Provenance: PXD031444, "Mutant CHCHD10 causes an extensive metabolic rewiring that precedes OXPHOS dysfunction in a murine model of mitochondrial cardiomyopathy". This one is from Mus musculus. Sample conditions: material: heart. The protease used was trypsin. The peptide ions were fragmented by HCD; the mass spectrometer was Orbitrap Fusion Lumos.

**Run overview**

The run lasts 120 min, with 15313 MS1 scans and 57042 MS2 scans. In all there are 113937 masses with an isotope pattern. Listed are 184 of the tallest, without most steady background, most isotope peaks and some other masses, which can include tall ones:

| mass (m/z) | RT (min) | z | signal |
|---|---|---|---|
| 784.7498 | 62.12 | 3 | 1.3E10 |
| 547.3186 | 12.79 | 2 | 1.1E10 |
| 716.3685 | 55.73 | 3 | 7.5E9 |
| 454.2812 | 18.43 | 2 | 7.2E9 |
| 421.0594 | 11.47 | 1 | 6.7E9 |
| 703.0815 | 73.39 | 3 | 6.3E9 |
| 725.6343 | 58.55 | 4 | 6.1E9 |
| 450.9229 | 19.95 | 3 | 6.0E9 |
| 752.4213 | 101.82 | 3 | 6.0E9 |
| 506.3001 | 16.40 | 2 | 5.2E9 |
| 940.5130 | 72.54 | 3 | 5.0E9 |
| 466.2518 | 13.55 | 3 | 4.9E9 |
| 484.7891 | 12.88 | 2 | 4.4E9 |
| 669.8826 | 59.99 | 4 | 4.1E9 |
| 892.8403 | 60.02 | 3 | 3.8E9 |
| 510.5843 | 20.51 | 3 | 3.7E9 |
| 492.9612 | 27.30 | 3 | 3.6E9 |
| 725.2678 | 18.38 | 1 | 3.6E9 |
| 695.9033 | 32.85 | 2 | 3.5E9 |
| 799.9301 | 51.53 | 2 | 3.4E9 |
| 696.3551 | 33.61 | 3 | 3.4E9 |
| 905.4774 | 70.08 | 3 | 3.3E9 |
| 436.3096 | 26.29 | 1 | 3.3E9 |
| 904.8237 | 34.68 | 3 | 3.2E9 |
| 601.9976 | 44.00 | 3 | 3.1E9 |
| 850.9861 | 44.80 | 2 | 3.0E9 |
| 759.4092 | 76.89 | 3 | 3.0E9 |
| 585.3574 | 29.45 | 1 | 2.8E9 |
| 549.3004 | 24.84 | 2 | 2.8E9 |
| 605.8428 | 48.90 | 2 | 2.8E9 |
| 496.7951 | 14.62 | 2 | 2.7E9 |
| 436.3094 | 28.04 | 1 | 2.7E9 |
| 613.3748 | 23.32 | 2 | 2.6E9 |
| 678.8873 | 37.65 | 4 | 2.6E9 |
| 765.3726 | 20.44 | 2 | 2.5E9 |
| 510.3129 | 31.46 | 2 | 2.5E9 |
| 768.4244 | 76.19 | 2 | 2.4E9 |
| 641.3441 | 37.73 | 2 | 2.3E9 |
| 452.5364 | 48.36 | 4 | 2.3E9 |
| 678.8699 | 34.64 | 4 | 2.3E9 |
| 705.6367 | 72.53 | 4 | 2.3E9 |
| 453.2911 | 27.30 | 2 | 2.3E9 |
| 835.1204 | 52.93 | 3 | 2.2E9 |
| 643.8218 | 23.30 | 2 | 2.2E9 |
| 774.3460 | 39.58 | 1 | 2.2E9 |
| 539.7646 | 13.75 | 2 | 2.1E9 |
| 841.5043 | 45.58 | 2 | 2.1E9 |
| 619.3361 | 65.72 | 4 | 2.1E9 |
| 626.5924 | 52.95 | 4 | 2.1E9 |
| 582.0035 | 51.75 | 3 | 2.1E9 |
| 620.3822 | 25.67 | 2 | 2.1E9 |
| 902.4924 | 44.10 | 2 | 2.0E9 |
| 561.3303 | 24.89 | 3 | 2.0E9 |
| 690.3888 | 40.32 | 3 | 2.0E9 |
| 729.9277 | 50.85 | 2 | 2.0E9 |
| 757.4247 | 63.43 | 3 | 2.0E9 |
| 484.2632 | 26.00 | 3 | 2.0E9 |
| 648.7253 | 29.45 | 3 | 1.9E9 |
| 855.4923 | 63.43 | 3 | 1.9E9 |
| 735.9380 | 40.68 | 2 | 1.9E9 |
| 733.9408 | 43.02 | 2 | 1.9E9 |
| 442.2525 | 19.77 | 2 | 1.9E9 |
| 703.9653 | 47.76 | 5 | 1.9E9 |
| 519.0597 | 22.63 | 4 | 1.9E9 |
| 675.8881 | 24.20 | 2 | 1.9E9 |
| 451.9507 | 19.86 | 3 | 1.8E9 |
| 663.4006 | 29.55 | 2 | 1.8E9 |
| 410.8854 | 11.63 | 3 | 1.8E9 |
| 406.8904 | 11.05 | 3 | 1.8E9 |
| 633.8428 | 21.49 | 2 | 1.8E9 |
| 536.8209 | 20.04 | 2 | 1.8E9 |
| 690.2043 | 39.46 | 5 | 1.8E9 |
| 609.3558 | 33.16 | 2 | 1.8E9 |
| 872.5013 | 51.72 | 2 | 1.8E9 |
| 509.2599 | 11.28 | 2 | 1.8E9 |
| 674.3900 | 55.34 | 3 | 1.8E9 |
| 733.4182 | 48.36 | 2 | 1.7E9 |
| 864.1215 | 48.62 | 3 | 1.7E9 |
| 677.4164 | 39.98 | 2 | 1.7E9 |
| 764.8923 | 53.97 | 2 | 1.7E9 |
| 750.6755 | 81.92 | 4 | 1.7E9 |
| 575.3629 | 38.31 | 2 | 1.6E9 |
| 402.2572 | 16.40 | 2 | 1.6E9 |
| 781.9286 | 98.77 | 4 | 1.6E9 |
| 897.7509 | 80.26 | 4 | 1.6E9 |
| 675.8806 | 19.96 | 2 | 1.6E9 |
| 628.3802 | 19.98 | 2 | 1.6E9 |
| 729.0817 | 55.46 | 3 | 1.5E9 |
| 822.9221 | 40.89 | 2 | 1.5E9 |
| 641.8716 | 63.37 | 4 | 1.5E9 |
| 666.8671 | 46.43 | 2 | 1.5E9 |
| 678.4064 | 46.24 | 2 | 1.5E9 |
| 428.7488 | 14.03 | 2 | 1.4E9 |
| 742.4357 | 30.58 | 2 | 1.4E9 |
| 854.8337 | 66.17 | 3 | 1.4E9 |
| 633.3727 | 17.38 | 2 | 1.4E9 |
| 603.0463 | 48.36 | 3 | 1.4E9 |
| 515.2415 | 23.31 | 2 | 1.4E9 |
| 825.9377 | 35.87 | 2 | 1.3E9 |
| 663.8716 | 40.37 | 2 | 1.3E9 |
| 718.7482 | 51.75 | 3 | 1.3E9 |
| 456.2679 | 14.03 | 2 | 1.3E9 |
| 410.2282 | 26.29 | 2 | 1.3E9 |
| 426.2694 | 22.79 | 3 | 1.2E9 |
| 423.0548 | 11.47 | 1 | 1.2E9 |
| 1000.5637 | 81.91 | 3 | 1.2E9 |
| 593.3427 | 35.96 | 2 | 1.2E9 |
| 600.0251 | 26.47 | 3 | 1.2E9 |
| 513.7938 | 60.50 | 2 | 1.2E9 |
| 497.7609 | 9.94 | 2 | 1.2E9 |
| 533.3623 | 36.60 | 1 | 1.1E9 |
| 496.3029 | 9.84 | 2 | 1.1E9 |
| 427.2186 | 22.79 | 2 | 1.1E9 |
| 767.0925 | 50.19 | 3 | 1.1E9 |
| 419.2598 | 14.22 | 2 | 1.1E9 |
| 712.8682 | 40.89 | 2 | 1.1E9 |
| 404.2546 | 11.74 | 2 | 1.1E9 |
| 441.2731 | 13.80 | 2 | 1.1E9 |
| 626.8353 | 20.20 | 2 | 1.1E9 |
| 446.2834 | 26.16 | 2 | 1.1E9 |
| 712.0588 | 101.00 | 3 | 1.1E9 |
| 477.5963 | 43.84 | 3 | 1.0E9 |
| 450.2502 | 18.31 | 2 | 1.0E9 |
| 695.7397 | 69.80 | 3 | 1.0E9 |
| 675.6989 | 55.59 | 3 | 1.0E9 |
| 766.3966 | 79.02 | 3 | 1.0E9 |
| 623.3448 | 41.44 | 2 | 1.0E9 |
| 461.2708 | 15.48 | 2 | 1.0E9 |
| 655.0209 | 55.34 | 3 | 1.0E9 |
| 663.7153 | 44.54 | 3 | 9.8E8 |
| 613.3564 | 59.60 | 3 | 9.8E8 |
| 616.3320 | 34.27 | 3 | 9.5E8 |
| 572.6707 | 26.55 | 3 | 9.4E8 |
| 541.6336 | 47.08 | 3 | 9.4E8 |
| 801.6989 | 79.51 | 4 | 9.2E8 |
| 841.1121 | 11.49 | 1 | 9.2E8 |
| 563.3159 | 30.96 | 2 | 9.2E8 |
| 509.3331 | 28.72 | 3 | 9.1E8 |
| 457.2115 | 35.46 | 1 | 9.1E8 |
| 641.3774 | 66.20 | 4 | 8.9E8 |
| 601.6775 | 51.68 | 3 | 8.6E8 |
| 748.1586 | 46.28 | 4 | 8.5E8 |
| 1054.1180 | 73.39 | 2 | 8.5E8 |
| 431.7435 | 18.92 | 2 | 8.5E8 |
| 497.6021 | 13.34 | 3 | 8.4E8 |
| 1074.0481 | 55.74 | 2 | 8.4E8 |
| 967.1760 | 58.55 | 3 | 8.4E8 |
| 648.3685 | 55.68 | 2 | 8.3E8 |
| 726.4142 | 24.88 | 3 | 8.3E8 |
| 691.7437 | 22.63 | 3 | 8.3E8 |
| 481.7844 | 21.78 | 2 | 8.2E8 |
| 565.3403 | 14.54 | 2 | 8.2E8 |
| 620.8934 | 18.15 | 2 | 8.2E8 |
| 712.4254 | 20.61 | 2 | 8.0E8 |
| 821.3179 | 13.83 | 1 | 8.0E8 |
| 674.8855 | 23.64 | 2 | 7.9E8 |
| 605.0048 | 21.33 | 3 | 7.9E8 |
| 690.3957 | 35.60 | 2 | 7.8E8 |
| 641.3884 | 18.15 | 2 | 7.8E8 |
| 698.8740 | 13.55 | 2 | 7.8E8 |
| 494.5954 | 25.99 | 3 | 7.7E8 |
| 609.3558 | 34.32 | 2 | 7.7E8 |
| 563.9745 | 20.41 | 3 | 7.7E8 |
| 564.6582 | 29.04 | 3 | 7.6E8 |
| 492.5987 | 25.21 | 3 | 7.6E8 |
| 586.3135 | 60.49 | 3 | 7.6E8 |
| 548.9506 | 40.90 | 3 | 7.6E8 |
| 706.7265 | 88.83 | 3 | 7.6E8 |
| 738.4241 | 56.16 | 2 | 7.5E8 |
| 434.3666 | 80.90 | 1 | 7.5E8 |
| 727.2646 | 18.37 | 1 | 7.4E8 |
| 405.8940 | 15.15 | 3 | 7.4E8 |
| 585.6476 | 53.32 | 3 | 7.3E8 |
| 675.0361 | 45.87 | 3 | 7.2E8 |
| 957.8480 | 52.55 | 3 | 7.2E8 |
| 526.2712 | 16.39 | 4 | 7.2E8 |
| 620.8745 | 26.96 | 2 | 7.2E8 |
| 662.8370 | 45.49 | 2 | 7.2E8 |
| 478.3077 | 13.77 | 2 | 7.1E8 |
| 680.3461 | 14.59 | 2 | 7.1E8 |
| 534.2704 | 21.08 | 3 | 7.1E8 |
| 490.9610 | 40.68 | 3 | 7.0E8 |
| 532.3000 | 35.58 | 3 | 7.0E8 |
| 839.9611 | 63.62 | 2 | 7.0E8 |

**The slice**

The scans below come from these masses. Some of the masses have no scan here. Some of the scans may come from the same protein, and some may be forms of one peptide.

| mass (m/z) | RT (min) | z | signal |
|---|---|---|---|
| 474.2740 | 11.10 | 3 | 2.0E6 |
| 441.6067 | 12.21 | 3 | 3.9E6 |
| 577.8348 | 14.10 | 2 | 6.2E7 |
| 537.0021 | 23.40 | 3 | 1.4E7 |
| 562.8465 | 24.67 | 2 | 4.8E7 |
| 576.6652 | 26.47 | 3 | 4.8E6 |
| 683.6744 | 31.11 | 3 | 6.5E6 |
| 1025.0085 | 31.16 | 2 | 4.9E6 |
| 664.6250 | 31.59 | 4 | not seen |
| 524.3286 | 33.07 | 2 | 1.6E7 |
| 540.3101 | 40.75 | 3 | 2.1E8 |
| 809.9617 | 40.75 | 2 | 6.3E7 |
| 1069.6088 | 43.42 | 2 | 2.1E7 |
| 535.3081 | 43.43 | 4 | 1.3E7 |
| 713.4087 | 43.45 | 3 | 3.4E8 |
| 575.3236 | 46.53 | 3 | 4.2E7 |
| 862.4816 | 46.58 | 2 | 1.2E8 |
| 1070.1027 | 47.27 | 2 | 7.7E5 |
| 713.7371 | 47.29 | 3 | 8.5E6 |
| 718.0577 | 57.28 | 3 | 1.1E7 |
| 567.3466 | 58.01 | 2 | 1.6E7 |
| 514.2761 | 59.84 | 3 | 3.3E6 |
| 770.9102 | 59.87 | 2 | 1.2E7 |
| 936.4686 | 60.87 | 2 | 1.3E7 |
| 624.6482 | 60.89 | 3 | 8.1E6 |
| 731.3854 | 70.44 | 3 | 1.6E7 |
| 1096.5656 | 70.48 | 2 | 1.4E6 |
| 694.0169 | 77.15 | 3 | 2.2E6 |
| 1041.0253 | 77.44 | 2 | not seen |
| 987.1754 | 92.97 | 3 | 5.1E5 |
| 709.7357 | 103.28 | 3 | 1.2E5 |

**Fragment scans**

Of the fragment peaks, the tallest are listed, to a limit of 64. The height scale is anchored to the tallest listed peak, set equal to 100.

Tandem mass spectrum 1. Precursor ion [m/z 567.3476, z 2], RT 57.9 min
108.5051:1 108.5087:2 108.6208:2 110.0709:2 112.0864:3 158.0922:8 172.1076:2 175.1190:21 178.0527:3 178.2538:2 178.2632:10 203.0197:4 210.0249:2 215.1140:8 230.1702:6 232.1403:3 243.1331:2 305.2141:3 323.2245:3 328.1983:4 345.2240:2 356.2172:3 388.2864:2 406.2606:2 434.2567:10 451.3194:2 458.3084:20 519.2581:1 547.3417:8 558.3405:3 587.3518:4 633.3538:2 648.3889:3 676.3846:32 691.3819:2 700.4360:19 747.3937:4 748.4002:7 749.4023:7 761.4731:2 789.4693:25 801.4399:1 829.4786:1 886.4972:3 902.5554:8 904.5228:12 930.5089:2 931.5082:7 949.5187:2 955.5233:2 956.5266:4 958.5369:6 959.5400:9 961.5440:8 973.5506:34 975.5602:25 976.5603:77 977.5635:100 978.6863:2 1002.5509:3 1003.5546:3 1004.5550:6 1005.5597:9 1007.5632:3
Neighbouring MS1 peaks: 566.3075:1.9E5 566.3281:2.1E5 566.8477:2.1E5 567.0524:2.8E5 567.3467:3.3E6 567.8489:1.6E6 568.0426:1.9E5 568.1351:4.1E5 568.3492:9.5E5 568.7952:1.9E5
Peptide call: [TMTpro]-ELELLGR, very high
Protein: Peripherin (Prph, P15331)
Interpreted peaks: 175.1190 y1, 232.1403 y2, 345.2240 y3, 458.3084 y4, 587.3518 y5, 700.4360 y6, 434.2567 b1, 547.3417 b2, 676.3846 b3, 789.4693 b4, 902.5554 b5, 158.0922 y1-NH3, 215.1140 y2-NH3, 328.1983 y3-NH3, 406.2606 a1, 648.3889 a3, 761.4731 a4, 558.3405 precursor-H2O++, 356.2172 int. LEL, 112.0864 Imm-R-NH3, 305.2141 whole tag

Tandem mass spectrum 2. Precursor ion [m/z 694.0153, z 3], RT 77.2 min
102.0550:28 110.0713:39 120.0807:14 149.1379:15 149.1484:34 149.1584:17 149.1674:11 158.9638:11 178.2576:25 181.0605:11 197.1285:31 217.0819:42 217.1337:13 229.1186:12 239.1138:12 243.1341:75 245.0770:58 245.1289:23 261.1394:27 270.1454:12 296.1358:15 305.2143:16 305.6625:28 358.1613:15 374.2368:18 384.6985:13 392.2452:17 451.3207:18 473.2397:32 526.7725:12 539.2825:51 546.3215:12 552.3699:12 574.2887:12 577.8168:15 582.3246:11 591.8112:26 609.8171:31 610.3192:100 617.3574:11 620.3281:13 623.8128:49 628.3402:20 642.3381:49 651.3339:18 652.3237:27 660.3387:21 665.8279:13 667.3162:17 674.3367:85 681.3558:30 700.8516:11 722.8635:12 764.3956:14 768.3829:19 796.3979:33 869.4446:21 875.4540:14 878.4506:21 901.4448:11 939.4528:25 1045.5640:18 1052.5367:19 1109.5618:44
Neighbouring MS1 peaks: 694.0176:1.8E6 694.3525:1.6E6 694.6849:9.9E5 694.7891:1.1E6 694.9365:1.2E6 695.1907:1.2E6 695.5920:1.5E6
Peptide call: [TMTpro]-SM[Oxidation]AASGNLGHTPFLDEL, very high
Protein: Cytochrome b-c1 complex subunit 2, mitochondrial (Uqcrc2, Q9DB77)
Interpreted peaks: 392.2452 b1, 539.2825 b2, 610.3192 b3, 681.3558 b4, 768.3829 b5, 939.4528 b7, 1052.5367 b8, 1109.5618 b9, 623.8128 b10++, 674.3367 b11++, 722.8635 b12++, 796.3979 b13++, 243.1341 y2-H2O, 358.1613 y3-H2O, 546.3215 b3-CH4SO, 617.3574 b4-CH4SO, 875.4540 b7-CH4SO, 1045.5640 b9-CH4SO, 665.8279 b11-NH3++, 901.4448 b15-H2O++, 582.3246 a3, 217.0819 int. DE-CO, 217.1337 int. PF-CO, 229.1186 int. LD, 239.1138 int. HT, 245.0770 int. DE, 245.1289 int. PF, 296.1358 int. GHT, 473.2397 int. PFLD, 102.0550 Imm-E, 110.0713 Imm-H, 120.0807 Imm-F, 305.2143 whole tag

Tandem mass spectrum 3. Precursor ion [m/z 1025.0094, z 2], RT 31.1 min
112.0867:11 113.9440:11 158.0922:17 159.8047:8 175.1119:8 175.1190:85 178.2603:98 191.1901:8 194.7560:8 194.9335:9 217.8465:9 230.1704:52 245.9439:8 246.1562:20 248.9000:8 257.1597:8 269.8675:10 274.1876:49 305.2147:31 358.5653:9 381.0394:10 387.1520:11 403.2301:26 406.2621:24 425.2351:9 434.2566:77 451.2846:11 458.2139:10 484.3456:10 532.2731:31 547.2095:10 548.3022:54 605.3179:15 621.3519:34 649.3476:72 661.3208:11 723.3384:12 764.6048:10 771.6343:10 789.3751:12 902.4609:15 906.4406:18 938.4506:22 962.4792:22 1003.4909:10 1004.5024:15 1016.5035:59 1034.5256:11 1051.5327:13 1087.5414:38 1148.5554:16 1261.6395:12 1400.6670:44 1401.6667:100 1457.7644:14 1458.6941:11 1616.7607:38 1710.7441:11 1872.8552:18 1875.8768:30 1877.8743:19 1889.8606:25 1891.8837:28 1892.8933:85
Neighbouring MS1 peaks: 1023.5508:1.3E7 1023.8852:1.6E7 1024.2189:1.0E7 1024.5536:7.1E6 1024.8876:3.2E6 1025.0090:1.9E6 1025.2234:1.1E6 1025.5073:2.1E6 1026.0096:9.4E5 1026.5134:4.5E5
Peptide call: [TMTpro]-ENTPSEANLQEEEVR, very high
Protein: RNA-binding protein with multiple splicing (Rbpms, Q9WVB0)
Interpreted peaks: 175.1190 y1, 274.1876 y2, 403.2301 y3, 532.2731 y4, 661.3208 y5, 789.3751 y6, 902.4609 y7, 1016.5035 y8, 1087.5414 y9, 1400.6670 y12, 434.2566 b1, 548.3022 b2, 649.3476 b3, 962.4792 b6, 158.0922 y1-NH3, 257.1597 y2-NH3, 406.2621 a1, 621.3519 a3, 387.1520 int. QEE, 112.0867 Imm-R-NH3, 305.2147 whole tag

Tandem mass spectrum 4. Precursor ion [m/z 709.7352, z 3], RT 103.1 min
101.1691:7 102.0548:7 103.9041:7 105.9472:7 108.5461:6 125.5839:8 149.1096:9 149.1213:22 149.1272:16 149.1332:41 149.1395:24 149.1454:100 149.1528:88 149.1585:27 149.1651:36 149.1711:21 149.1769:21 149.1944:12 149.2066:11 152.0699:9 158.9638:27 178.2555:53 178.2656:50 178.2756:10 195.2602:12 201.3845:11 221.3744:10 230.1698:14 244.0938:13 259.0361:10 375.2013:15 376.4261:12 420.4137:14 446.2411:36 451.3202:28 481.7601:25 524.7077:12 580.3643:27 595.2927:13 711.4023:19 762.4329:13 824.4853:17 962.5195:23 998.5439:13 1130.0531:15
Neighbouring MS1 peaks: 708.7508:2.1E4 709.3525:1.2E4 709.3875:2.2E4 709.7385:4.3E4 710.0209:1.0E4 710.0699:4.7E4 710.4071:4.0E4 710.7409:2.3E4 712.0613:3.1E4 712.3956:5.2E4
Peptide call: [TMTpro]-ELTNEALEVLMEK[TMTpro], high
Protein: ATP-dependent RNA helicase DHX58 (Dhx58, Q99J87)
Interpreted peaks: 451.3202 y1, 580.3643 y2, 711.4023 y3, 824.4853 y4, 762.4329 b4, 962.5195 b6, 102.0548 Imm-E

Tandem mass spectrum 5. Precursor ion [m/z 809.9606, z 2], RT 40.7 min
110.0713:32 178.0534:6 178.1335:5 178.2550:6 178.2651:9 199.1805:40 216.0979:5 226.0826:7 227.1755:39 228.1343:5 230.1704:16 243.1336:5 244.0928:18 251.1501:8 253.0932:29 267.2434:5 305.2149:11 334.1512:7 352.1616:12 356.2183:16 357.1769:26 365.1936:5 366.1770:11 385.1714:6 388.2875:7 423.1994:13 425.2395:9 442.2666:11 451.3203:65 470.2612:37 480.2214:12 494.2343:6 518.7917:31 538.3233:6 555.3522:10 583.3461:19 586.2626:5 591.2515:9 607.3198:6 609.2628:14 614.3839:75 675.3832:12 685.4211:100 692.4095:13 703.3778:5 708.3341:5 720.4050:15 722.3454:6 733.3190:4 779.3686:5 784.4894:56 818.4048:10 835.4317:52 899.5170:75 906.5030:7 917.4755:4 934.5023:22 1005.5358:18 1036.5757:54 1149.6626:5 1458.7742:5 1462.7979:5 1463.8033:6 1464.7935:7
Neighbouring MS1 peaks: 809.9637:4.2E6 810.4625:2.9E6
Peptide call: IIENLHDVAYK[TMTpro], very high
Protein: Cytochrome b-c1 complex subunit 2, mitochondrial (Uqcrc2, Q9DB77)
Interpreted peaks: 451.3203 y1, 614.3839 y2, 685.4211 y3, 784.4894 y4, 899.5170 y5, 1036.5757 y6, 518.7917 y6++, 1149.6626 y7, 227.1755 b2, 356.2183 b3, 470.2612 b4, 583.3461 b5, 720.4050 b6, 835.4317 b7, 934.5023 b8, 1005.5358 b9, 703.3778 b6-NH3, 818.4048 b7-NH3, 917.4755 b8-NH3, 199.1805 a2, 442.2666 a4, 555.3522 a5, 692.4095 a6, 906.5030 a8, 216.0979 int. EN-CO, 226.0826 int. EN-H2O, 228.1343 int. NL, 243.1336 int. IE, 244.0928 int. EN, 251.1501 int. LH, 253.0932 int. HD, 352.1616 int. HDV, 357.1769 int. IEN, 365.1936 int. NLH, 366.1770 int. LHD, 423.1994 int. HDVA, 480.2214 int. NLHD, 494.2343 int. ENLH, 110.0713 Imm-H, 305.2149 whole tag

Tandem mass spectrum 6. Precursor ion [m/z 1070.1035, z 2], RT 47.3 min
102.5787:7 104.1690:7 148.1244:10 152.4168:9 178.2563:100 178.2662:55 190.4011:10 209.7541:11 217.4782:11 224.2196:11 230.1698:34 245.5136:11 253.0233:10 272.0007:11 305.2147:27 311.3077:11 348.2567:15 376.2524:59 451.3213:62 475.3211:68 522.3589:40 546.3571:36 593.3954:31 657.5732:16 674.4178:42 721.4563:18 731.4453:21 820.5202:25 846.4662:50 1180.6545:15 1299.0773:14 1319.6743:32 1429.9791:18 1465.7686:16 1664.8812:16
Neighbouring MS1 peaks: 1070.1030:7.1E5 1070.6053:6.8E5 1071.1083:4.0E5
Peptide call: [TMTpro]-AVAQGN[Deamidated]LSSADVQAAK[TMTpro], very high
Protein: Cytochrome b-c1 complex subunit 2, mitochondrial (Uqcrc2, Q9DB77)
Interpreted peaks: 451.3213 y1, 522.3589 y2, 593.3954 y3, 721.4563 y4, 820.5202 y5, 1180.6545 y9, 1664.8812 y14, 376.2524 b1, 475.3211 b2, 546.3571 b3, 674.4178 b4, 731.4453 b5, 846.4662 b6, 1319.6743 b11, 348.2567 a1, 305.2147 whole tag

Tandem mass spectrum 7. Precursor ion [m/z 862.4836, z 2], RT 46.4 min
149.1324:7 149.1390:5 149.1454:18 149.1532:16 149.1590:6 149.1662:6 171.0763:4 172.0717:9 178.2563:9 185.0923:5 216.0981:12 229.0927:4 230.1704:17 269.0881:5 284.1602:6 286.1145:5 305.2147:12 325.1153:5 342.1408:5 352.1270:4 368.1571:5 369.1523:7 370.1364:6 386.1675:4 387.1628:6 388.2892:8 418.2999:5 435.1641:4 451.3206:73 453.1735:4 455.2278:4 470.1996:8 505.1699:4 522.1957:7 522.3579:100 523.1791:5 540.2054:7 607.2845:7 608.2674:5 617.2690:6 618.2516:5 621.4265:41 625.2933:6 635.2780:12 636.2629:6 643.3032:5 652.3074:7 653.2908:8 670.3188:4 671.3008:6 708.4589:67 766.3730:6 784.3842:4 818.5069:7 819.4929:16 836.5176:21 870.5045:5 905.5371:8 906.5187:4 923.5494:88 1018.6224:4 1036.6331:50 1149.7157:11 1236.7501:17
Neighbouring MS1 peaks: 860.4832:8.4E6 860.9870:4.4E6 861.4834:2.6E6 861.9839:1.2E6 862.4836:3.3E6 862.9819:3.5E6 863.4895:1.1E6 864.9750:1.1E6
Peptide call: GNNTTSLLSQSVAK[TMTpro], very high
Protein: Cytochrome b-c1 complex subunit 2, mitochondrial (Uqcrc2, Q9DB77)
Interpreted peaks: 451.3206 y1, 522.3579 y2, 621.4265 y3, 708.4589 y4, 836.5176 y5, 923.5494 y6, 1036.6331 y7, 1149.7157 y8, 1236.7501 y9, 172.0717 b2, 286.1145 b3, 387.1628 b4, 818.5069 y5-H2O, 819.4929 y5-NH3, 905.5371 y6-H2O, 906.5187 y6-NH3, 1018.6224 y7-H2O, 269.0881 b3-NH3, 369.1523 b4-H2O, 370.1364 b4-NH3, 470.1996 b5-H2O, 670.3188 b7-H2O, 671.3008 b7-NH3, 784.3842 b8-NH3, 216.0981 int. NT, 229.0927 int. NN, 305.2147 whole tag

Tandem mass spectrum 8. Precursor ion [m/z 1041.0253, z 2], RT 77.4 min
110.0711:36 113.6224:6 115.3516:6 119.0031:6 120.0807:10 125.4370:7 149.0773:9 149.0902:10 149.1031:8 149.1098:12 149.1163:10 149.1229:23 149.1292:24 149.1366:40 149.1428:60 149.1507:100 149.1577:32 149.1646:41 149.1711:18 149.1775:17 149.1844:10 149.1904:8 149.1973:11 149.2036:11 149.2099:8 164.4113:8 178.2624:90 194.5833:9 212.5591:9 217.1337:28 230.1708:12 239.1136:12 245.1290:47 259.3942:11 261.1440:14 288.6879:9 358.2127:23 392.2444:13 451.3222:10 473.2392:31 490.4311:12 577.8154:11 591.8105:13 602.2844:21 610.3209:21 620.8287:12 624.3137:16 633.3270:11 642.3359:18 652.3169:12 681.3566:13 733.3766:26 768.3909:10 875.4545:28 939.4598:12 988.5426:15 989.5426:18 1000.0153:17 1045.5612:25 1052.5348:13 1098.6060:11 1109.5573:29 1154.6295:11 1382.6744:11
Peptide call: [TMTpro]-SM[Oxidation]AASGNLGHTPFLDEL picked at isotope +1, very high
Protein: Cytochrome b-c1 complex subunit 2, mitochondrial (Uqcrc2, Q9DB77)
Interpreted peaks: 261.1440 y2, 733.3766 y6, 392.2444 b1, 610.3209 b3, 681.3566 b4, 768.3909 b5, 939.4598 b7, 1052.5348 b8, 1109.5573 b9, 875.4545 b7-CH4SO, 988.5426 b8-CH4SO, 1045.5612 b9-CH4SO, 110.0711 Imm-H, 120.0807 Imm-F, 989.5426 b8-CH4SO isotope

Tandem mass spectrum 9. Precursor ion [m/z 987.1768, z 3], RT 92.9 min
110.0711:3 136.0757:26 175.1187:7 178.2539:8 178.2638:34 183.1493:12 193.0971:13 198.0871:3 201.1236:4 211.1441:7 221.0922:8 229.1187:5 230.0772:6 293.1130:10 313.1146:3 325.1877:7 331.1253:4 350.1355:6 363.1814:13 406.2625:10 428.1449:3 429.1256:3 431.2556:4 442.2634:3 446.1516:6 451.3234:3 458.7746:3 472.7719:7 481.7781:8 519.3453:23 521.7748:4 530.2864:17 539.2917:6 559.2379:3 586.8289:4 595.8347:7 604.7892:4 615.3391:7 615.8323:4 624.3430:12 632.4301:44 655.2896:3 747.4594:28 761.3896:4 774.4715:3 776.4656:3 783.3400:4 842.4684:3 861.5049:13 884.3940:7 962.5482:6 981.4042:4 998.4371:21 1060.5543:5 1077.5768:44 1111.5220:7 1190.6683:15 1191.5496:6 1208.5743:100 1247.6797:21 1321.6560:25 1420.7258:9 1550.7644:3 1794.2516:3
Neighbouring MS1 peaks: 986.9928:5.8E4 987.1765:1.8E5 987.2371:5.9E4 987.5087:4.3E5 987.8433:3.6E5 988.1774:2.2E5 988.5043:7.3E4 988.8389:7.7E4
Peptide call: [TMTpro]-TIIDNTDLGYEVLPINTQYEGMR, very high
Protein: Mitochondrial outer membrane protein SLC25A46 (Slc25a46, Q9CQS4)
Interpreted peaks: 175.1187 y1, 363.1814 y3, 655.2896 y5, 783.3400 y6, 884.3940 y7, 998.4371 y8, 1111.5220 y9, 1208.5743 y10, 604.7892 y10++, 1321.6560 y11, 1420.7258 y12, 406.2625 b1, 519.3453 b2, 632.4301 b3, 747.4594 b4, 861.5049 b5, 962.5482 b6, 1077.5768 b7, 1190.6683 b8, 1247.6797 b9, 981.4042 y8-NH3, 1191.5496 y10-NH3, 1060.5543 b7-NH3, 183.1493 int. LP-CO, 193.0971 int. GY-CO, 201.1236 int. ID-CO, 211.1441 int. LP, 221.0922 int. GY, 229.1187 int. ID, 230.0772 int. DN, 293.1130 int. YE, 313.1146 int. DNT-H2O, 325.1877 int. PIN, 331.1253 int. DNT, 350.1355 int. GYE, 446.1516 int. DNTD, 136.0757 Imm-Y

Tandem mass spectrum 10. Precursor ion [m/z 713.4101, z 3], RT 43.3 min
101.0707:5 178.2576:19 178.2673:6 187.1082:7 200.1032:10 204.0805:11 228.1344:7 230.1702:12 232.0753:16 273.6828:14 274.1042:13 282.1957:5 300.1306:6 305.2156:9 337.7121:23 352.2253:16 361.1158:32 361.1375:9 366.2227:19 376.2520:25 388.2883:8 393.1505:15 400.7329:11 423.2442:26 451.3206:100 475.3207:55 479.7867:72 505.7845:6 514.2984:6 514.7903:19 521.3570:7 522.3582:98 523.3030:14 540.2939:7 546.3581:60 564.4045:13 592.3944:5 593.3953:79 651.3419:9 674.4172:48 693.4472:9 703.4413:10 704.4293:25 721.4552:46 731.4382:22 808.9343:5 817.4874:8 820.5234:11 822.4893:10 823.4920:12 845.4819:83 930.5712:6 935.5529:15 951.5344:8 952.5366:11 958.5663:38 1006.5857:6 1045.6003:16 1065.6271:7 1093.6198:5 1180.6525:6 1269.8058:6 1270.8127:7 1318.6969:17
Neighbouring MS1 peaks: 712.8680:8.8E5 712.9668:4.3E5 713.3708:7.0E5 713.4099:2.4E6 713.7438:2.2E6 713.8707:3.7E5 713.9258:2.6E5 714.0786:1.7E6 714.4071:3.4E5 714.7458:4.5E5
Against scan 6, the neutral mass is about 0.98 Da lighter. Recurring here: scan 6's b4, b5, y1, y2, y3, y4, y5 and y9. Moved by the same mass: scan 6's b6 to 845.4819, b11 to 1318.6969.
Peptide call: [TMTpro]-AVAQGNLSSADVQAAK[TMTpro], very high
Protein: Cytochrome b-c1 complex subunit 2, mitochondrial (Uqcrc2, Q9DB77)
Interpreted peaks: 451.3206 y1, 522.3582 y2, 593.3953 y3, 721.4552 y4, 820.5234 y5, 935.5529 y6, 1006.5857 y7, 1093.6198 y8, 1180.6525 y9, 376.2520 b1, 475.3207 b2, 546.3581 b3, 674.4172 b4, 731.4382 b5, 845.4819 b6, 958.5663 b7, 1045.6003 b8, 1318.6969 b11, 703.4413 y4-H2O, 704.4293 y4-NH3, 817.4874 a6, 930.5712 a7, 200.1032 int. AQ, 228.1344 int. NL, 274.1042 int. SAD, 300.1306 int. QGN, 361.1375 int. SSAD, 101.0707 Imm-Q, 305.2156 whole tag

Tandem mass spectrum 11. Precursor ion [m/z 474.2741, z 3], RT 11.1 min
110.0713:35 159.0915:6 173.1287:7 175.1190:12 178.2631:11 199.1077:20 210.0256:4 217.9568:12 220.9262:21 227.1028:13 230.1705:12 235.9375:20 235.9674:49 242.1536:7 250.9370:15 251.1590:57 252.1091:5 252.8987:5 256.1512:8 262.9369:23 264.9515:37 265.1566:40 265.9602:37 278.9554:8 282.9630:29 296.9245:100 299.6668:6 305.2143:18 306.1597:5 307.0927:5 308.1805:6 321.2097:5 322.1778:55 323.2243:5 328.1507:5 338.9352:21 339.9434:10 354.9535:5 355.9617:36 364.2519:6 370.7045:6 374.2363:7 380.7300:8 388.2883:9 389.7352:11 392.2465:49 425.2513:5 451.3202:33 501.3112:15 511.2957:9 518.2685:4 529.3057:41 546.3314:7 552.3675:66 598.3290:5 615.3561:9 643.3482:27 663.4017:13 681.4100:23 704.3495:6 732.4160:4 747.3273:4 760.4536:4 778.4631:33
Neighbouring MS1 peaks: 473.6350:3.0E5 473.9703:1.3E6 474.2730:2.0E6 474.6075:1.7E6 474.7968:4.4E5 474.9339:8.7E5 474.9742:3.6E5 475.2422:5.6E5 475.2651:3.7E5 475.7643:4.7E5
Peptide call: [TMTpro]-SHNPETK[TMTpro], very high
Protein: Large ribosomal subunit protein uL2 (Rpl8, P62918)
Interpreted peaks: 451.3202 y1, 552.3675 y2, 681.4100 y3, 778.4631 y4, 389.7352 y4++, 392.2465 b1, 529.3057 b2, 265.1566 b2++, 643.3482 b3, 322.1778 b3++, 370.7045 b4++, 663.4017 y3-H2O, 760.4536 y4-H2O, 380.7300 y4-H2O++, 511.2957 b2-H2O, 256.1512 b2-H2O++, 364.2519 a1, 501.3112 a2, 615.3561 a3, 199.1077 int. PE-CO, 227.1028 int. PE, 252.1091 int. HN, 328.1507 int. PET, 110.0713 Imm-H, 305.2143 whole tag

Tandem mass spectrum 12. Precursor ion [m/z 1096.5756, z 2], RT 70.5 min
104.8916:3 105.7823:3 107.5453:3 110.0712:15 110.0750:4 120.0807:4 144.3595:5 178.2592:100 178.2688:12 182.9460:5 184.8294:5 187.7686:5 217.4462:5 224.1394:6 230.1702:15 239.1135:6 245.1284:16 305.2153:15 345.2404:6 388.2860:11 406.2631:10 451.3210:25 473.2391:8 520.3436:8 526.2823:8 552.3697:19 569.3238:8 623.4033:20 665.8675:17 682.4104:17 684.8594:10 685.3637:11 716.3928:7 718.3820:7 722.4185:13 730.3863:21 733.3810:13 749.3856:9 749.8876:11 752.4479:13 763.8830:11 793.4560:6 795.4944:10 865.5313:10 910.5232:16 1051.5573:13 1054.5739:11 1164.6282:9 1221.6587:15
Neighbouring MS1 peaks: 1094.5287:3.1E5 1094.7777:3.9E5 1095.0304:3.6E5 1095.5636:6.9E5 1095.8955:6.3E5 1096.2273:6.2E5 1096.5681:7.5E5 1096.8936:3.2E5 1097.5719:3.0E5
Peptide call: [TMTpro]-KSMAASGNLGHTPFLDEL, low or K[TMTpro]SMAASGNLGHTPFLDEL, very low
Localization is not certain.
Protein: Cytochrome b-c1 complex subunit 2, mitochondrial (Uqcrc2, Q9DB77), if the peptide is right
Interpreted peaks, taking the likeliest candidate: 733.3810 y6, 520.3436 b2, 722.4185 b4, 793.4560 b5, 1051.5573 b8, 1164.6282 b9, 1221.6587 b10, 730.3863 b12++, 110.0712 Imm-H, 120.0807 Imm-F, 305.2153 whole tag

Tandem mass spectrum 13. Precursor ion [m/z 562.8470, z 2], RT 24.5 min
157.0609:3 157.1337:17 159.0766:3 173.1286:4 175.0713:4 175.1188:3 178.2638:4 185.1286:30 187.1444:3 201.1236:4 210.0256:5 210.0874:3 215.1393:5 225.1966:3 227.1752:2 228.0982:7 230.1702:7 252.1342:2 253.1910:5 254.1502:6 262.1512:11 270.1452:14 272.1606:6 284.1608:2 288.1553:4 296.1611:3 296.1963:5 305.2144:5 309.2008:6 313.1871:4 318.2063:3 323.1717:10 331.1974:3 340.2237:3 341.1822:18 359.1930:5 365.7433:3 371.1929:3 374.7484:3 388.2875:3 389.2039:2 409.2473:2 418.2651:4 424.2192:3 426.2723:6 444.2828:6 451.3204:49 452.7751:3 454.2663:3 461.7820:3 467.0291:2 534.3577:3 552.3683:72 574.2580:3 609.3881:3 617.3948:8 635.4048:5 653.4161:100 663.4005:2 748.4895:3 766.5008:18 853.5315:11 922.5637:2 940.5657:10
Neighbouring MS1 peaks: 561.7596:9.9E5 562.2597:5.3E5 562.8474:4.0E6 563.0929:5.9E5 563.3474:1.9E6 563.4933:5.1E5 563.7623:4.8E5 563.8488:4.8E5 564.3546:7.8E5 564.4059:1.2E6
Peptide call: LASSLTTK[TMTpro], very high
Protein: Cytochrome b-c1 complex subunit 2, mitochondrial (Uqcrc2, Q9DB77)
Interpreted peaks: 451.3204 y1, 552.3683 y2, 653.4161 y3, 766.5008 y4, 853.5315 y5, 940.5657 y6, 185.1286 b2, 272.1606 b3, 359.1930 b4, 534.3577 y2-H2O, 635.4048 y3-H2O, 748.4895 y4-H2O, 374.7484 y4-H2O++, 418.2651 y5-H2O++, 461.7820 y6-H2O++, 254.1502 b3-H2O, 341.1822 b4-H2O, 454.2663 b5-H2O, 157.1337 a2, 331.1974 a4, 157.0609 int. SS-H2O, 159.0766 int. AS, 173.1286 int. SL-CO, 175.0713 int. SS, 187.1444 int. LT-CO, 201.1236 int. SL, 215.1393 int. LT, 270.1452 int. SSL-H2O, 288.1553 int. SSL, 389.2039 int. SSLT, 305.2144 whole tag

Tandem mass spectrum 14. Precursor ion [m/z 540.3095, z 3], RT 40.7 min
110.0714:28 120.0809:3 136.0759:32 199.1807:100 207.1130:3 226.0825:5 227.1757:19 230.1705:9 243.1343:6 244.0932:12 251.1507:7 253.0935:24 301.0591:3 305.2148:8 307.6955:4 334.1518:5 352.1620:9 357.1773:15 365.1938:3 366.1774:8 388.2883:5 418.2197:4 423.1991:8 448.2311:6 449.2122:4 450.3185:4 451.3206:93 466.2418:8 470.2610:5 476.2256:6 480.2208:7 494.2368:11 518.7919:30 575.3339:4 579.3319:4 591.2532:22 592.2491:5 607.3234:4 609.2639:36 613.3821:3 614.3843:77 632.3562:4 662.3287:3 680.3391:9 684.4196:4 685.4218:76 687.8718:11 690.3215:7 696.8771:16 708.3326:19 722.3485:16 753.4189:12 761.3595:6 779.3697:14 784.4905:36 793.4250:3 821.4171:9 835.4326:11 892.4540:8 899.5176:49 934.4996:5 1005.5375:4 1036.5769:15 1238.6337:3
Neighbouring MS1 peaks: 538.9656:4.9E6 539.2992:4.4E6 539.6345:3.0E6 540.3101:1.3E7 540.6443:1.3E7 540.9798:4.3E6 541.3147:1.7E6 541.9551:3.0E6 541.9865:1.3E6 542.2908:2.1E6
Same neutral mass as scan 5, at another charge and at about the same time. Recurring here: scan 5's b9, y1, y2, y3, y4, y5, y6 and y6++.
Peptide call: IIENLHDVAYK[TMTpro], very high
Protein: Cytochrome b-c1 complex subunit 2, mitochondrial (Uqcrc2, Q9DB77)
Interpreted peaks: 451.3206 y1, 614.3843 y2, 307.6955 y2++, 685.4218 y3, 784.4905 y4, 899.5176 y5, 1036.5769 y6, 518.7919 y6++, 575.3339 y7++, 632.3562 y8++, 696.8771 y9++, 753.4189 y10++, 227.1757 b2, 470.2610 b4, 835.4326 b7, 418.2197 b7++, 934.4996 b8, 1005.5375 b9, 687.8718 y9-H2O++, 199.1807 a2, 226.0825 int. EN-H2O, 243.1343 int. IE, 244.0932 int. EN, 251.1507 int. LH, 253.0935 int. HD, 352.1620 int. HDV, 357.1773 int. IEN, 365.1938 int. NLH, 366.1774 int. LHD, 423.1991 int. HDVA, 480.2208 int. NLHD, 494.2368 int. ENLH, 110.0714 Imm-H, 136.0759 Imm-Y, 305.2148 whole tag

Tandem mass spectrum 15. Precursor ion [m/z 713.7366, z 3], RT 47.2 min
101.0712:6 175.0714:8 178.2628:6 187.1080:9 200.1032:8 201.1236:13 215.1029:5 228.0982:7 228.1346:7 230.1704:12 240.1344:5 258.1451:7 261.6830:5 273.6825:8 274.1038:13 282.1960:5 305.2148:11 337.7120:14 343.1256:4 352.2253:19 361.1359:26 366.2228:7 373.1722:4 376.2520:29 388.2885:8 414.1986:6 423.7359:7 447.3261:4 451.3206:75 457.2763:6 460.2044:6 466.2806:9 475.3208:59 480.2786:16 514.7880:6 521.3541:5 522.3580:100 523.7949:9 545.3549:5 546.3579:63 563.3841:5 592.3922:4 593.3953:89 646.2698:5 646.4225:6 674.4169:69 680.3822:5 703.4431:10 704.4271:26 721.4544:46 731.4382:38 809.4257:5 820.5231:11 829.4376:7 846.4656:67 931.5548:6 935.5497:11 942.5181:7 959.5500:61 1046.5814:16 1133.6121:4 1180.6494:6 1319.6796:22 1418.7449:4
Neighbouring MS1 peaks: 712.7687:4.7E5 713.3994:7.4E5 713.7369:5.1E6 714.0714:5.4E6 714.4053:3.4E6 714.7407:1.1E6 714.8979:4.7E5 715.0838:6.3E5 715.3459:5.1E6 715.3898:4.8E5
Same neutral mass as scan 6, in a different charge state and at about the same time. Shared peaks include scan 6's b6, b11, y1, y2, y3, y4, y5 and y9.
Peptide call: [TMTpro]-AVAQGN[Deamidated]LSSADVQAAK[TMTpro], very high
Protein: Cytochrome b-c1 complex subunit 2, mitochondrial (Uqcrc2, Q9DB77)
Interpreted peaks: 451.3206 y1, 522.3580 y2, 261.6830 y2++, 593.3953 y3, 721.4544 y4, 820.5231 y5, 935.5497 y6, 1180.6494 y9, 376.2520 b1, 475.3208 b2, 546.3579 b3, 674.4169 b4, 731.4382 b5, 846.4656 b6, 959.5500 b7, 1046.5814 b8, 1133.6121 b9, 1319.6796 b11, 1418.7449 b12, 703.4431 y4-H2O, 704.4271 y4-NH3, 829.4376 b6-NH3, 942.5181 b7-NH3, 447.3261 a2, 646.4225 a4, 931.5548 a7, 175.0714 int. SS, 187.1080 int. DV-CO, 200.1032 int. AQ, 201.1236 int. LS, 215.1029 int. DV, 228.1346 int. VQ, 274.1038 int. SAD, 361.1359 int. SSAD, 373.1722 int. GN[Deamidated]LS, 414.1986 int. QGN[Deamidated]L, 101.0712 Imm-Q, 305.2148 whole tag

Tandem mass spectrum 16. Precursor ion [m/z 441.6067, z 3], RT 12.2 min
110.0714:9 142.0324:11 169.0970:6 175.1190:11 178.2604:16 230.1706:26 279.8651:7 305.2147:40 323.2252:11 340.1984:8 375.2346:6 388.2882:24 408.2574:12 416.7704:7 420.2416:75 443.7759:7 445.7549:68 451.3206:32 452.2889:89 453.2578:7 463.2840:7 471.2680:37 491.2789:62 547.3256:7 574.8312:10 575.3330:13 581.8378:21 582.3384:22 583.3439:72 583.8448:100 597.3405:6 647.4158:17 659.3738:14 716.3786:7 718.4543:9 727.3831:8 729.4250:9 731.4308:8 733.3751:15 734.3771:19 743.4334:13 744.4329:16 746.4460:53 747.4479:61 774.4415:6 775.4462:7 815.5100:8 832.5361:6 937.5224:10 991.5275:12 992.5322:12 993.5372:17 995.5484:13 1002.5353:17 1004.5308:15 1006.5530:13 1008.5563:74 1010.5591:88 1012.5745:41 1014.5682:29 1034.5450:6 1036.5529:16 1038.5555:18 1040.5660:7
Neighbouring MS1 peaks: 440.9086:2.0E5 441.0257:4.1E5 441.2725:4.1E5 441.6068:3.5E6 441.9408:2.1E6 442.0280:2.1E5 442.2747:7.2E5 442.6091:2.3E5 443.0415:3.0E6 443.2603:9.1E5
Peptide call: [TMTpro]-DAPAGRK[TMTpro], very high
Protein: Large ribosomal subunit protein uL2 (Rpl8, P62918)
Interpreted peaks: 451.3206 y1, 832.5361 y5, 416.7704 y5++, 452.2889 y6++, 420.2416 b1, 491.2789 b2, 659.3738 b4, 647.4158 y3-NH3, 718.4543 y4-NH3, 815.5100 y5-NH3, 408.2574 y5-NH3++, 443.7759 y6-NH3++, 463.2840 a2, 305.2147 whole tag

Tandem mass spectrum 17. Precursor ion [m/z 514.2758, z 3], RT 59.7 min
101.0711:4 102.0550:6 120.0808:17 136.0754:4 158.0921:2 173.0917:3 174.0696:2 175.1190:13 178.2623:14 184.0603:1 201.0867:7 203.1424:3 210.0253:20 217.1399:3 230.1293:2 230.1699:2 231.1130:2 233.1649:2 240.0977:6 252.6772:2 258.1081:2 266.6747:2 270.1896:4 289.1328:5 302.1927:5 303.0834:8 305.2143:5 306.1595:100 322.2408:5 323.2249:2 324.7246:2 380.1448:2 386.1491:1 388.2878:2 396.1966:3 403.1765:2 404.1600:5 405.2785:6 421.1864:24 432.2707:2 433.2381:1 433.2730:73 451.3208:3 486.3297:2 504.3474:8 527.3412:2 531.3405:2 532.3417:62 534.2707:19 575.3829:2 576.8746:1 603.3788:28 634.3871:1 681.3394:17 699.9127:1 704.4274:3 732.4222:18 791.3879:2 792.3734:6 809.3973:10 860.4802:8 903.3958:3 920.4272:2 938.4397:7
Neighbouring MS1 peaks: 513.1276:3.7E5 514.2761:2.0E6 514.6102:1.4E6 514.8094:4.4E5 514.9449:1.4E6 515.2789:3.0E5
Peptide call: [TMTpro]-QVAEQFLN[Deamidated]MR, very high
Protein: Cytochrome b-c1 complex subunit 2, mitochondrial (Uqcrc2, Q9DB77)
Interpreted peaks: 175.1190 y1, 306.1595 y2, 421.1864 y3, 534.2707 y4, 681.3394 y5, 809.3973 y6, 938.4397 y7, 433.2730 b1, 532.3417 b2, 603.3788 b3, 732.4222 b4, 860.4802 b5, 158.0921 y1-NH3, 289.1328 y2-NH3, 403.1765 y3-H2O, 404.1600 y3-NH3, 792.3734 y6-NH3, 920.4272 y7-H2O, 405.2785 a1, 504.3474 a2, 575.3829 a3, 704.4274 a4, 173.0917 int. AE-CO, 201.0867 int. AE, 240.0977 int. EQ-H2O, 258.1081 int. EQ, 101.0711 Imm-Q, 102.0550 Imm-E, 120.0808 Imm-F, 305.2143 whole tag

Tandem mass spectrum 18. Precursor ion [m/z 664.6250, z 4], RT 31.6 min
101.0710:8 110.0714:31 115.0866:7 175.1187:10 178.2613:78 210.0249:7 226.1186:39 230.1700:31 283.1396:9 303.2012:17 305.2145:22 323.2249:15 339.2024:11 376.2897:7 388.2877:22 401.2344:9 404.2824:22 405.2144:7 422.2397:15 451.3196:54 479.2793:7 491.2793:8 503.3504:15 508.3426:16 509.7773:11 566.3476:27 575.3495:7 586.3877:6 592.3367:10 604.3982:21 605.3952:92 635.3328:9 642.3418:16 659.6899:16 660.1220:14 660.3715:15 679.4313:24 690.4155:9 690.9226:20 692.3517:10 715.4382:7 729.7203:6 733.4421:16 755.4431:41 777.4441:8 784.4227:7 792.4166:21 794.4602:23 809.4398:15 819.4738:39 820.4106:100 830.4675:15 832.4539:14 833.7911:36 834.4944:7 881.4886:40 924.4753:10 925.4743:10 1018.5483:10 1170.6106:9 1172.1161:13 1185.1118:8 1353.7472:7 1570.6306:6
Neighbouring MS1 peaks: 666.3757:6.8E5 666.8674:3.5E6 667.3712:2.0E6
Peptide call: [TMTpro]-VVTESQK[TMTpro]EQHSDLDK[TMTpro], very high
Protein: Peripherin (Prph, P15331)
Interpreted peaks: 451.3196 y1, 566.3476 y2, 679.4313 y3, 794.4602 y4, 881.4886 y5, 1018.5483 y6, 509.7773 y6++, 404.2824 b1, 503.3504 b2, 604.3982 b3, 733.4421 b4, 690.9226 b7++, 755.4431 b8++, 819.4738 b9++, 592.3367 b10+++, 659.6899 b12+++, 586.3877 b3-H2O, 715.4382 b4-H2O, 376.2897 a1, 660.1220 precursor-H2O++++, 660.3715 precursor-NH3++++, 690.4155 int. QK[TMTpro]E, 777.4441 int. ESQK[TMTpro], 101.0710 Imm-Q, 110.0714 Imm-H, 305.2145 whole tag

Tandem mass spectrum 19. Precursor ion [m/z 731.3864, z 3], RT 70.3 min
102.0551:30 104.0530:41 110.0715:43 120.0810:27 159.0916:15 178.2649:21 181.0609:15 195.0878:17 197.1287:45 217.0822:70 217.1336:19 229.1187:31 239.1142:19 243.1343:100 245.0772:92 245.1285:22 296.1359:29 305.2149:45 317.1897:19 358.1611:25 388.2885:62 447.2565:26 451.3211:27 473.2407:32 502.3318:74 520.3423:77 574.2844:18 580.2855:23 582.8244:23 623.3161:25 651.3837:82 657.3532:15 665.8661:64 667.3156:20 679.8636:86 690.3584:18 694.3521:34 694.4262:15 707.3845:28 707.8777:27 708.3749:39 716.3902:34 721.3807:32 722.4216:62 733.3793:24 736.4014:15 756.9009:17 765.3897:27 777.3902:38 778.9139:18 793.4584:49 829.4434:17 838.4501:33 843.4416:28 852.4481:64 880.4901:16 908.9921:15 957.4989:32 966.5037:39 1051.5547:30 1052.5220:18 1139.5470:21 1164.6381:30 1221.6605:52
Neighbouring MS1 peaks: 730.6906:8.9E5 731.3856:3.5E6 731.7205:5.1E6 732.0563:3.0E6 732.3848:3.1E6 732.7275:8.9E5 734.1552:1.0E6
Relative to scan 2, the neutral mass is about 112.11 Da heavier. Shifted by that mass: that scan's b2 to 651.3837 (b3 here), b3 to 722.4216 (b4 here), b4 to 793.4584 (b5 here), b5 to 880.4901 (b6 here), b7 to 1051.5547 (b8 here).
Peptide call: K[TMTpro]SMAASGNLGHTPFLDEL, very high
Protein: Cytochrome b-c1 complex subunit 2, mitochondrial (Uqcrc2, Q9DB77)
Interpreted peaks: 733.3793 y6, 520.3423 b2, 651.3837 b3, 722.4216 b4, 793.4584 b5, 880.4901 b6, 1051.5547 b8, 1164.6381 b9, 582.8244 b9++, 1221.6605 b10, 679.8636 b11++, 778.9139 b13++, 852.4481 b14++, 908.9921 b15++, 966.5037 b16++, 243.1343 y2-H2O, 358.1611 y3-H2O, 502.3318 b2-H2O, 317.1897 b3-H2O++, 721.3807 b12-H2O++, 843.4416 b14-H2O++, 957.4989 b16-H2O++, 694.4262 a4, 195.0878 int. GH, 217.0822 int. DE-CO, 217.1336 int. PF-CO, 229.1187 int. LD, 239.1142 int. HT, 245.0772 int. DE, 245.1285 int. PF, 296.1359 int. GHT, 473.2407 int. PFLD, 102.0551 Imm-E, 104.0530 Imm-M, 110.0715 Imm-H, 120.0810 Imm-F, 305.2149 whole tag

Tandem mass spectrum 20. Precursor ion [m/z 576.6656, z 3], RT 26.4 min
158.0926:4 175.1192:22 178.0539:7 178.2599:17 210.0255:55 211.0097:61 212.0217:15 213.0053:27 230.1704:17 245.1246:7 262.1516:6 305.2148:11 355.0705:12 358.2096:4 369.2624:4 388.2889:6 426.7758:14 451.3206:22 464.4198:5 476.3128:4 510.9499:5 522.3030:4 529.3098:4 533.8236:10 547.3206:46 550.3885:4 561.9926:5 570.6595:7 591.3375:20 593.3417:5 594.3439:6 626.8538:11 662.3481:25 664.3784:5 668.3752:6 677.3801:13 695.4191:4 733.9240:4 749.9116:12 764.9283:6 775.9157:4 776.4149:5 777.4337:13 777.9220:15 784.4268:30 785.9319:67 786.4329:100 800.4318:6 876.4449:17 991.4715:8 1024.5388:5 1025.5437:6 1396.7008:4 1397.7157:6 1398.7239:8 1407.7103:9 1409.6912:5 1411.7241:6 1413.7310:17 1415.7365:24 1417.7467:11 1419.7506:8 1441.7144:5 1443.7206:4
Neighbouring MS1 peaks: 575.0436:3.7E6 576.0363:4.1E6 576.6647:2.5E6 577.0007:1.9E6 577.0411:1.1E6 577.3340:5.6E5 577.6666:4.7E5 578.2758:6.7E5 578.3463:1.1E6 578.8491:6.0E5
Peptide call: [TMTpro]-K[TMTpro]DVDDATLSR, very high
Protein: Peripherin (Prph, P15331)
Interpreted peaks: 175.1192 y1, 262.1516 y2, 547.3206 y5, 662.3481 y6, 876.4449 y8, 991.4715 y9, 369.2624 b1++, 426.7758 b2++, 476.3128 b3++, 533.8236 b4++, 591.3375 b5++, 626.8538 b6++, 677.3801 b7++, 733.9240 b8++, 777.4337 b9++, 158.0926 y1-NH3, 245.1246 y2-NH3, 358.2096 y3-NH3, 529.3098 y5-H2O, 668.3752 b7-H2O++, 570.6595 precursor-H2O+++, 305.2148 whole tag

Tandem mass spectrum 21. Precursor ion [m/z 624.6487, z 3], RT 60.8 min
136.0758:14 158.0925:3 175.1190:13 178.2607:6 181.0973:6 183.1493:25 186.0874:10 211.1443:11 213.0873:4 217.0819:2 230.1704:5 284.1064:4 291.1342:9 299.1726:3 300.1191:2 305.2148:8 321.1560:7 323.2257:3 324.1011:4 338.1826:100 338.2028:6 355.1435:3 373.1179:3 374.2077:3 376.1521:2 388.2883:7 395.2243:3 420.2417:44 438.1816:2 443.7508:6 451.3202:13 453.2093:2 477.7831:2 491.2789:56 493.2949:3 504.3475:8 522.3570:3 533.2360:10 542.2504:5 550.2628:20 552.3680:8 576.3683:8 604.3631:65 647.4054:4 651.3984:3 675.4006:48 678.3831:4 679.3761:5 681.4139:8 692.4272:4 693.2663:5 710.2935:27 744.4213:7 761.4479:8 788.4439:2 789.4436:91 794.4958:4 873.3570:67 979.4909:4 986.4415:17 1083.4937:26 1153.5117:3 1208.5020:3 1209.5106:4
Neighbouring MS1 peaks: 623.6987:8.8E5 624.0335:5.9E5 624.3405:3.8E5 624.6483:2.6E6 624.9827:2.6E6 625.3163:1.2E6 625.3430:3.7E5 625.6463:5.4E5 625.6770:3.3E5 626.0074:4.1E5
Peptide call: [TMTpro]-N[Deamidated]ALANPLYC[Carbamidomethyl]PDYR, very high
Protein: Cytochrome b-c1 complex subunit 2, mitochondrial (Uqcrc2, Q9DB77)
Interpreted peaks: 175.1190 y1, 338.1826 y2, 453.2093 y3, 550.2628 y4, 710.2935 y5, 873.3570 y6, 986.4415 y7, 1083.4937 y8, 542.2504 y8++, 420.2417 b1, 491.2789 b2, 604.3631 b3, 675.4006 b4, 789.4436 b5, 158.0925 y1-NH3, 321.1560 y2-NH3, 533.2360 y4-NH3, 693.2663 y5-NH3, 576.3683 a3, 647.4054 a4, 761.4479 a5, 183.1493 int. PL-CO, 186.0874 int. AN, 211.1443 int. PL, 213.0873 int. PD, 299.1726 int. LAN, 324.1011 int. YC[Carbamidomethyl], 373.1179 int. C[Carbamidomethyl]PD, 374.2077 int. PLY, 376.1521 int. PDY, 136.0758 Imm-Y, 305.2148 whole tag

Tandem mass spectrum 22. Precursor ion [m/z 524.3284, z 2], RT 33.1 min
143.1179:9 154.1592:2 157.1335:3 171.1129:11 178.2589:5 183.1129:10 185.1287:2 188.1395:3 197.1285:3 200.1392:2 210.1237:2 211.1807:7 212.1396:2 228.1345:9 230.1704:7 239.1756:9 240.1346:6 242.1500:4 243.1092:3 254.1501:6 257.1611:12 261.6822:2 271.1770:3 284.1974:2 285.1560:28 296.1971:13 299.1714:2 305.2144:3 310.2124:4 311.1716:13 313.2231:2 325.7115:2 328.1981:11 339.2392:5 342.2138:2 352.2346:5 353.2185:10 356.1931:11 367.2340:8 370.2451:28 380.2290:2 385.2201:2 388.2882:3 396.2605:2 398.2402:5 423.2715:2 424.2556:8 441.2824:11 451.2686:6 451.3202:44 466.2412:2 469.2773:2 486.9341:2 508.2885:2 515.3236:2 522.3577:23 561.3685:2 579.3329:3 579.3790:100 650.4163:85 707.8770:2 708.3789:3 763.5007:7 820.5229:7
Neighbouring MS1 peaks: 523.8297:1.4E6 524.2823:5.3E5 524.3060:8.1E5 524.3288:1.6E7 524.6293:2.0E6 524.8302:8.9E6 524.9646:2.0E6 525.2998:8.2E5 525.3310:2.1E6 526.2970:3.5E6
Peptide call: GGLGLAGAK[TMTpro], very high
Protein: Cytochrome b-c1 complex subunit 2, mitochondrial (Uqcrc2, Q9DB77)
Interpreted peaks: 451.3202 y1, 522.3577 y2, 579.3790 y3, 650.4163 y4, 325.7115 y4++, 763.5007 y5, 820.5229 y6, 228.1345 b3, 285.1560 b4, 398.2402 b5, 469.2773 b6, 561.3685 y3-H2O, 210.1237 b3-H2O, 380.2290 b5-H2O, 451.2686 b6-H2O, 508.2885 b7-H2O, 200.1392 a3, 257.1611 a4, 370.2451 a5, 441.2824 a6, 515.3236 precursor-H2O++, 143.1179 int. GL-CO, 157.1335 int. LA-CO, 171.1129 int. GL, 185.1287 int. LA, 242.1500 int. GLA, 284.1974 int. LGL, 299.1714 int. GLAG, 305.2144 whole tag

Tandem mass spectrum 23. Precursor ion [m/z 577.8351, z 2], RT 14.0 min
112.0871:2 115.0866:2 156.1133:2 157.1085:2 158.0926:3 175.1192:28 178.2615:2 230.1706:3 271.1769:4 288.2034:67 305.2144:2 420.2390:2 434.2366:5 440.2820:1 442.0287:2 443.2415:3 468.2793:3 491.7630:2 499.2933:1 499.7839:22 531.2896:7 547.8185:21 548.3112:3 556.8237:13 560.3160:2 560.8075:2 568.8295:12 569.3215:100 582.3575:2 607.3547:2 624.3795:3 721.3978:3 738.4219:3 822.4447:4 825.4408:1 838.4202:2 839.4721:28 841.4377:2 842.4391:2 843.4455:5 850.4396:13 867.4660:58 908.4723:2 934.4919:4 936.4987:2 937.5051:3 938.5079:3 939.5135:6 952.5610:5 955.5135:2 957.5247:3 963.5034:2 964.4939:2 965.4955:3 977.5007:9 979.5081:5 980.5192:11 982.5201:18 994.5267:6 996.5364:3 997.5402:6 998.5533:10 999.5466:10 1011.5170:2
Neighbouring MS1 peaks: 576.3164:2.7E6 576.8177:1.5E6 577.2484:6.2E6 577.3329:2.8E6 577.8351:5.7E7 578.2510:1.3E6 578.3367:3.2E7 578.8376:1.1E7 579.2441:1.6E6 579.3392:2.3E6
Peptide call: [TMTpro]-YRGGEIR, high
Protein: Cytochrome b-c1 complex subunit 2, mitochondrial (Uqcrc2, Q9DB77)
Interpreted peaks: 175.1192 y1, 288.2034 y2, 531.2896 y5, 468.2793 b1, 624.3795 b2, 738.4219 b4, 867.4660 b5, 434.2366 b5++, 157.1085 y1-H2O, 158.0926 y1-NH3, 271.1769 y2-NH3, 607.3547 b2-NH3, 721.3978 b4-NH3, 850.4396 b5-NH3, 440.2820 a1, 839.4721 a5, 568.8295 precursor-H2O++, 569.3215 precursor-NH3++, 112.0871 Imm-R-NH3, 305.2144 whole tag

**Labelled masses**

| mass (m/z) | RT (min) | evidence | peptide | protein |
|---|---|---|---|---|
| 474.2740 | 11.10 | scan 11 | [TMTpro]-SHNPETK[TMTpro] | Rpl8 |
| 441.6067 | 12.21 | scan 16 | [TMTpro]-DAPAGRK[TMTpro] | Rpl8 |
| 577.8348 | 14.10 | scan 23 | [TMTpro]-YRGGEIR | Uqcrc2 |
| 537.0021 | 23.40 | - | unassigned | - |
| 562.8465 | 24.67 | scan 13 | LASSLTTK[TMTpro] | Uqcrc2 |
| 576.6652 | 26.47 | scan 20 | [TMTpro]-K[TMTpro]DVDDATLSR | Prph |
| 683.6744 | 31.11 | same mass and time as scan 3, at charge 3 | [TMTpro]-ENTPSEANLQEEEVR | Rbpms |
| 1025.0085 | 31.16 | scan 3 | [TMTpro]-ENTPSEANLQEEEVR | Rbpms |
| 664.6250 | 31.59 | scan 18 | [TMTpro]-VVTESQK[TMTpro]EQHSDLDK[TMTpro] | Prph |
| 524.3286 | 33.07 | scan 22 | GGLGLAGAK[TMTpro] | Uqcrc2 |
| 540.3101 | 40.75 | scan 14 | IIENLHDVAYK[TMTpro] | Uqcrc2 |
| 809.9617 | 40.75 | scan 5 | IIENLHDVAYK[TMTpro] | Uqcrc2 |
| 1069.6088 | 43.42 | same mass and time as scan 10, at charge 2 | [TMTpro]-AVAQGNLSSADVQAAK[TMTpro] | Uqcrc2 |
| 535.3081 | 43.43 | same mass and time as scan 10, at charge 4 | [TMTpro]-AVAQGNLSSADVQAAK[TMTpro] | Uqcrc2 |
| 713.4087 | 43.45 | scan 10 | [TMTpro]-AVAQGNLSSADVQAAK[TMTpro] | Uqcrc2 |
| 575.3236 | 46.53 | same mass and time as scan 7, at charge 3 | GNNTTSLLSQSVAK[TMTpro] | Uqcrc2 |
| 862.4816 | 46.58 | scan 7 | GNNTTSLLSQSVAK[TMTpro] | Uqcrc2 |
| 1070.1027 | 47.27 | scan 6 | [TMTpro]-AVAQGN[Deamidated]LSSADVQAAK[TMTpro] | Uqcrc2 |
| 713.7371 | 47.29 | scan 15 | [TMTpro]-AVAQGN[Deamidated]LSSADVQAAK[TMTpro] | Uqcrc2 |
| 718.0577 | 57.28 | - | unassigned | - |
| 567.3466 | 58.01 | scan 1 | [TMTpro]-ELELLGR | Prph |
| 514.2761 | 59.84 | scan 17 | [TMTpro]-QVAEQFLN[Deamidated]MR | Uqcrc2 |
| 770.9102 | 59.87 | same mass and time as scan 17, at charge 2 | [TMTpro]-QVAEQFLN[Deamidated]MR | Uqcrc2 |
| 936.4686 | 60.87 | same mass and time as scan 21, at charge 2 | [TMTpro]-N[Deamidated]ALANPLYC[Carbamidomethyl]PDYR | Uqcrc2 |
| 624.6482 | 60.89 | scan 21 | [TMTpro]-N[Deamidated]ALANPLYC[Carbamidomethyl]PDYR | Uqcrc2 |
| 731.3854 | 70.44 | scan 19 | K[TMTpro]SMAASGNLGHTPFLDEL | Uqcrc2 |
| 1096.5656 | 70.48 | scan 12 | [TMTpro]-KSMAASGNLGHTPFLDEL (only a guess) | Uqcrc2, if the peptide is right |
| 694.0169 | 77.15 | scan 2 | [TMTpro]-SM[Oxidation]AASGNLGHTPFLDEL | Uqcrc2 |
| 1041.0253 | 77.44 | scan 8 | [TMTpro]-SM[Oxidation]AASGNLGHTPFLDEL picked at isotope +1 | Uqcrc2 |
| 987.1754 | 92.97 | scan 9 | [TMTpro]-TIIDNTDLGYEVLPINTQYEGMR | Slc25a46 |
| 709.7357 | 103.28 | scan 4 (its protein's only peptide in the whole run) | [TMTpro]-ELTNEALEVLMEK[TMTpro] | Dhx58 (rests on one peptide) |

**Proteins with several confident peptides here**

- Scans 1, 18 and 20: 3 peptides of Peripherin (Prph, P15331). These scans cover residues 158-164, 206-215 and 455-469 of its 475 residues.
- Scans 2, 5, 6, 7, 8, 10, 13, 14, 15, 17, 19, 21, 22 and 23: 10 peptides of Cytochrome b-c1 complex subunit 2, mitochondrial (Uqcrc2, Q9DB77). These scans cover residues 85-92, 173-196, 232-250, 253-259, 302-315, 360-375 and 436-453 of its 453 residues. Scan 12 may belong here too.
- Scans 11 and 16: 2 peptides of Large ribosomal subunit protein uL2 (Rpl8, P62918). These scans cover residues 138-144 and 228-234 of its 257 residues.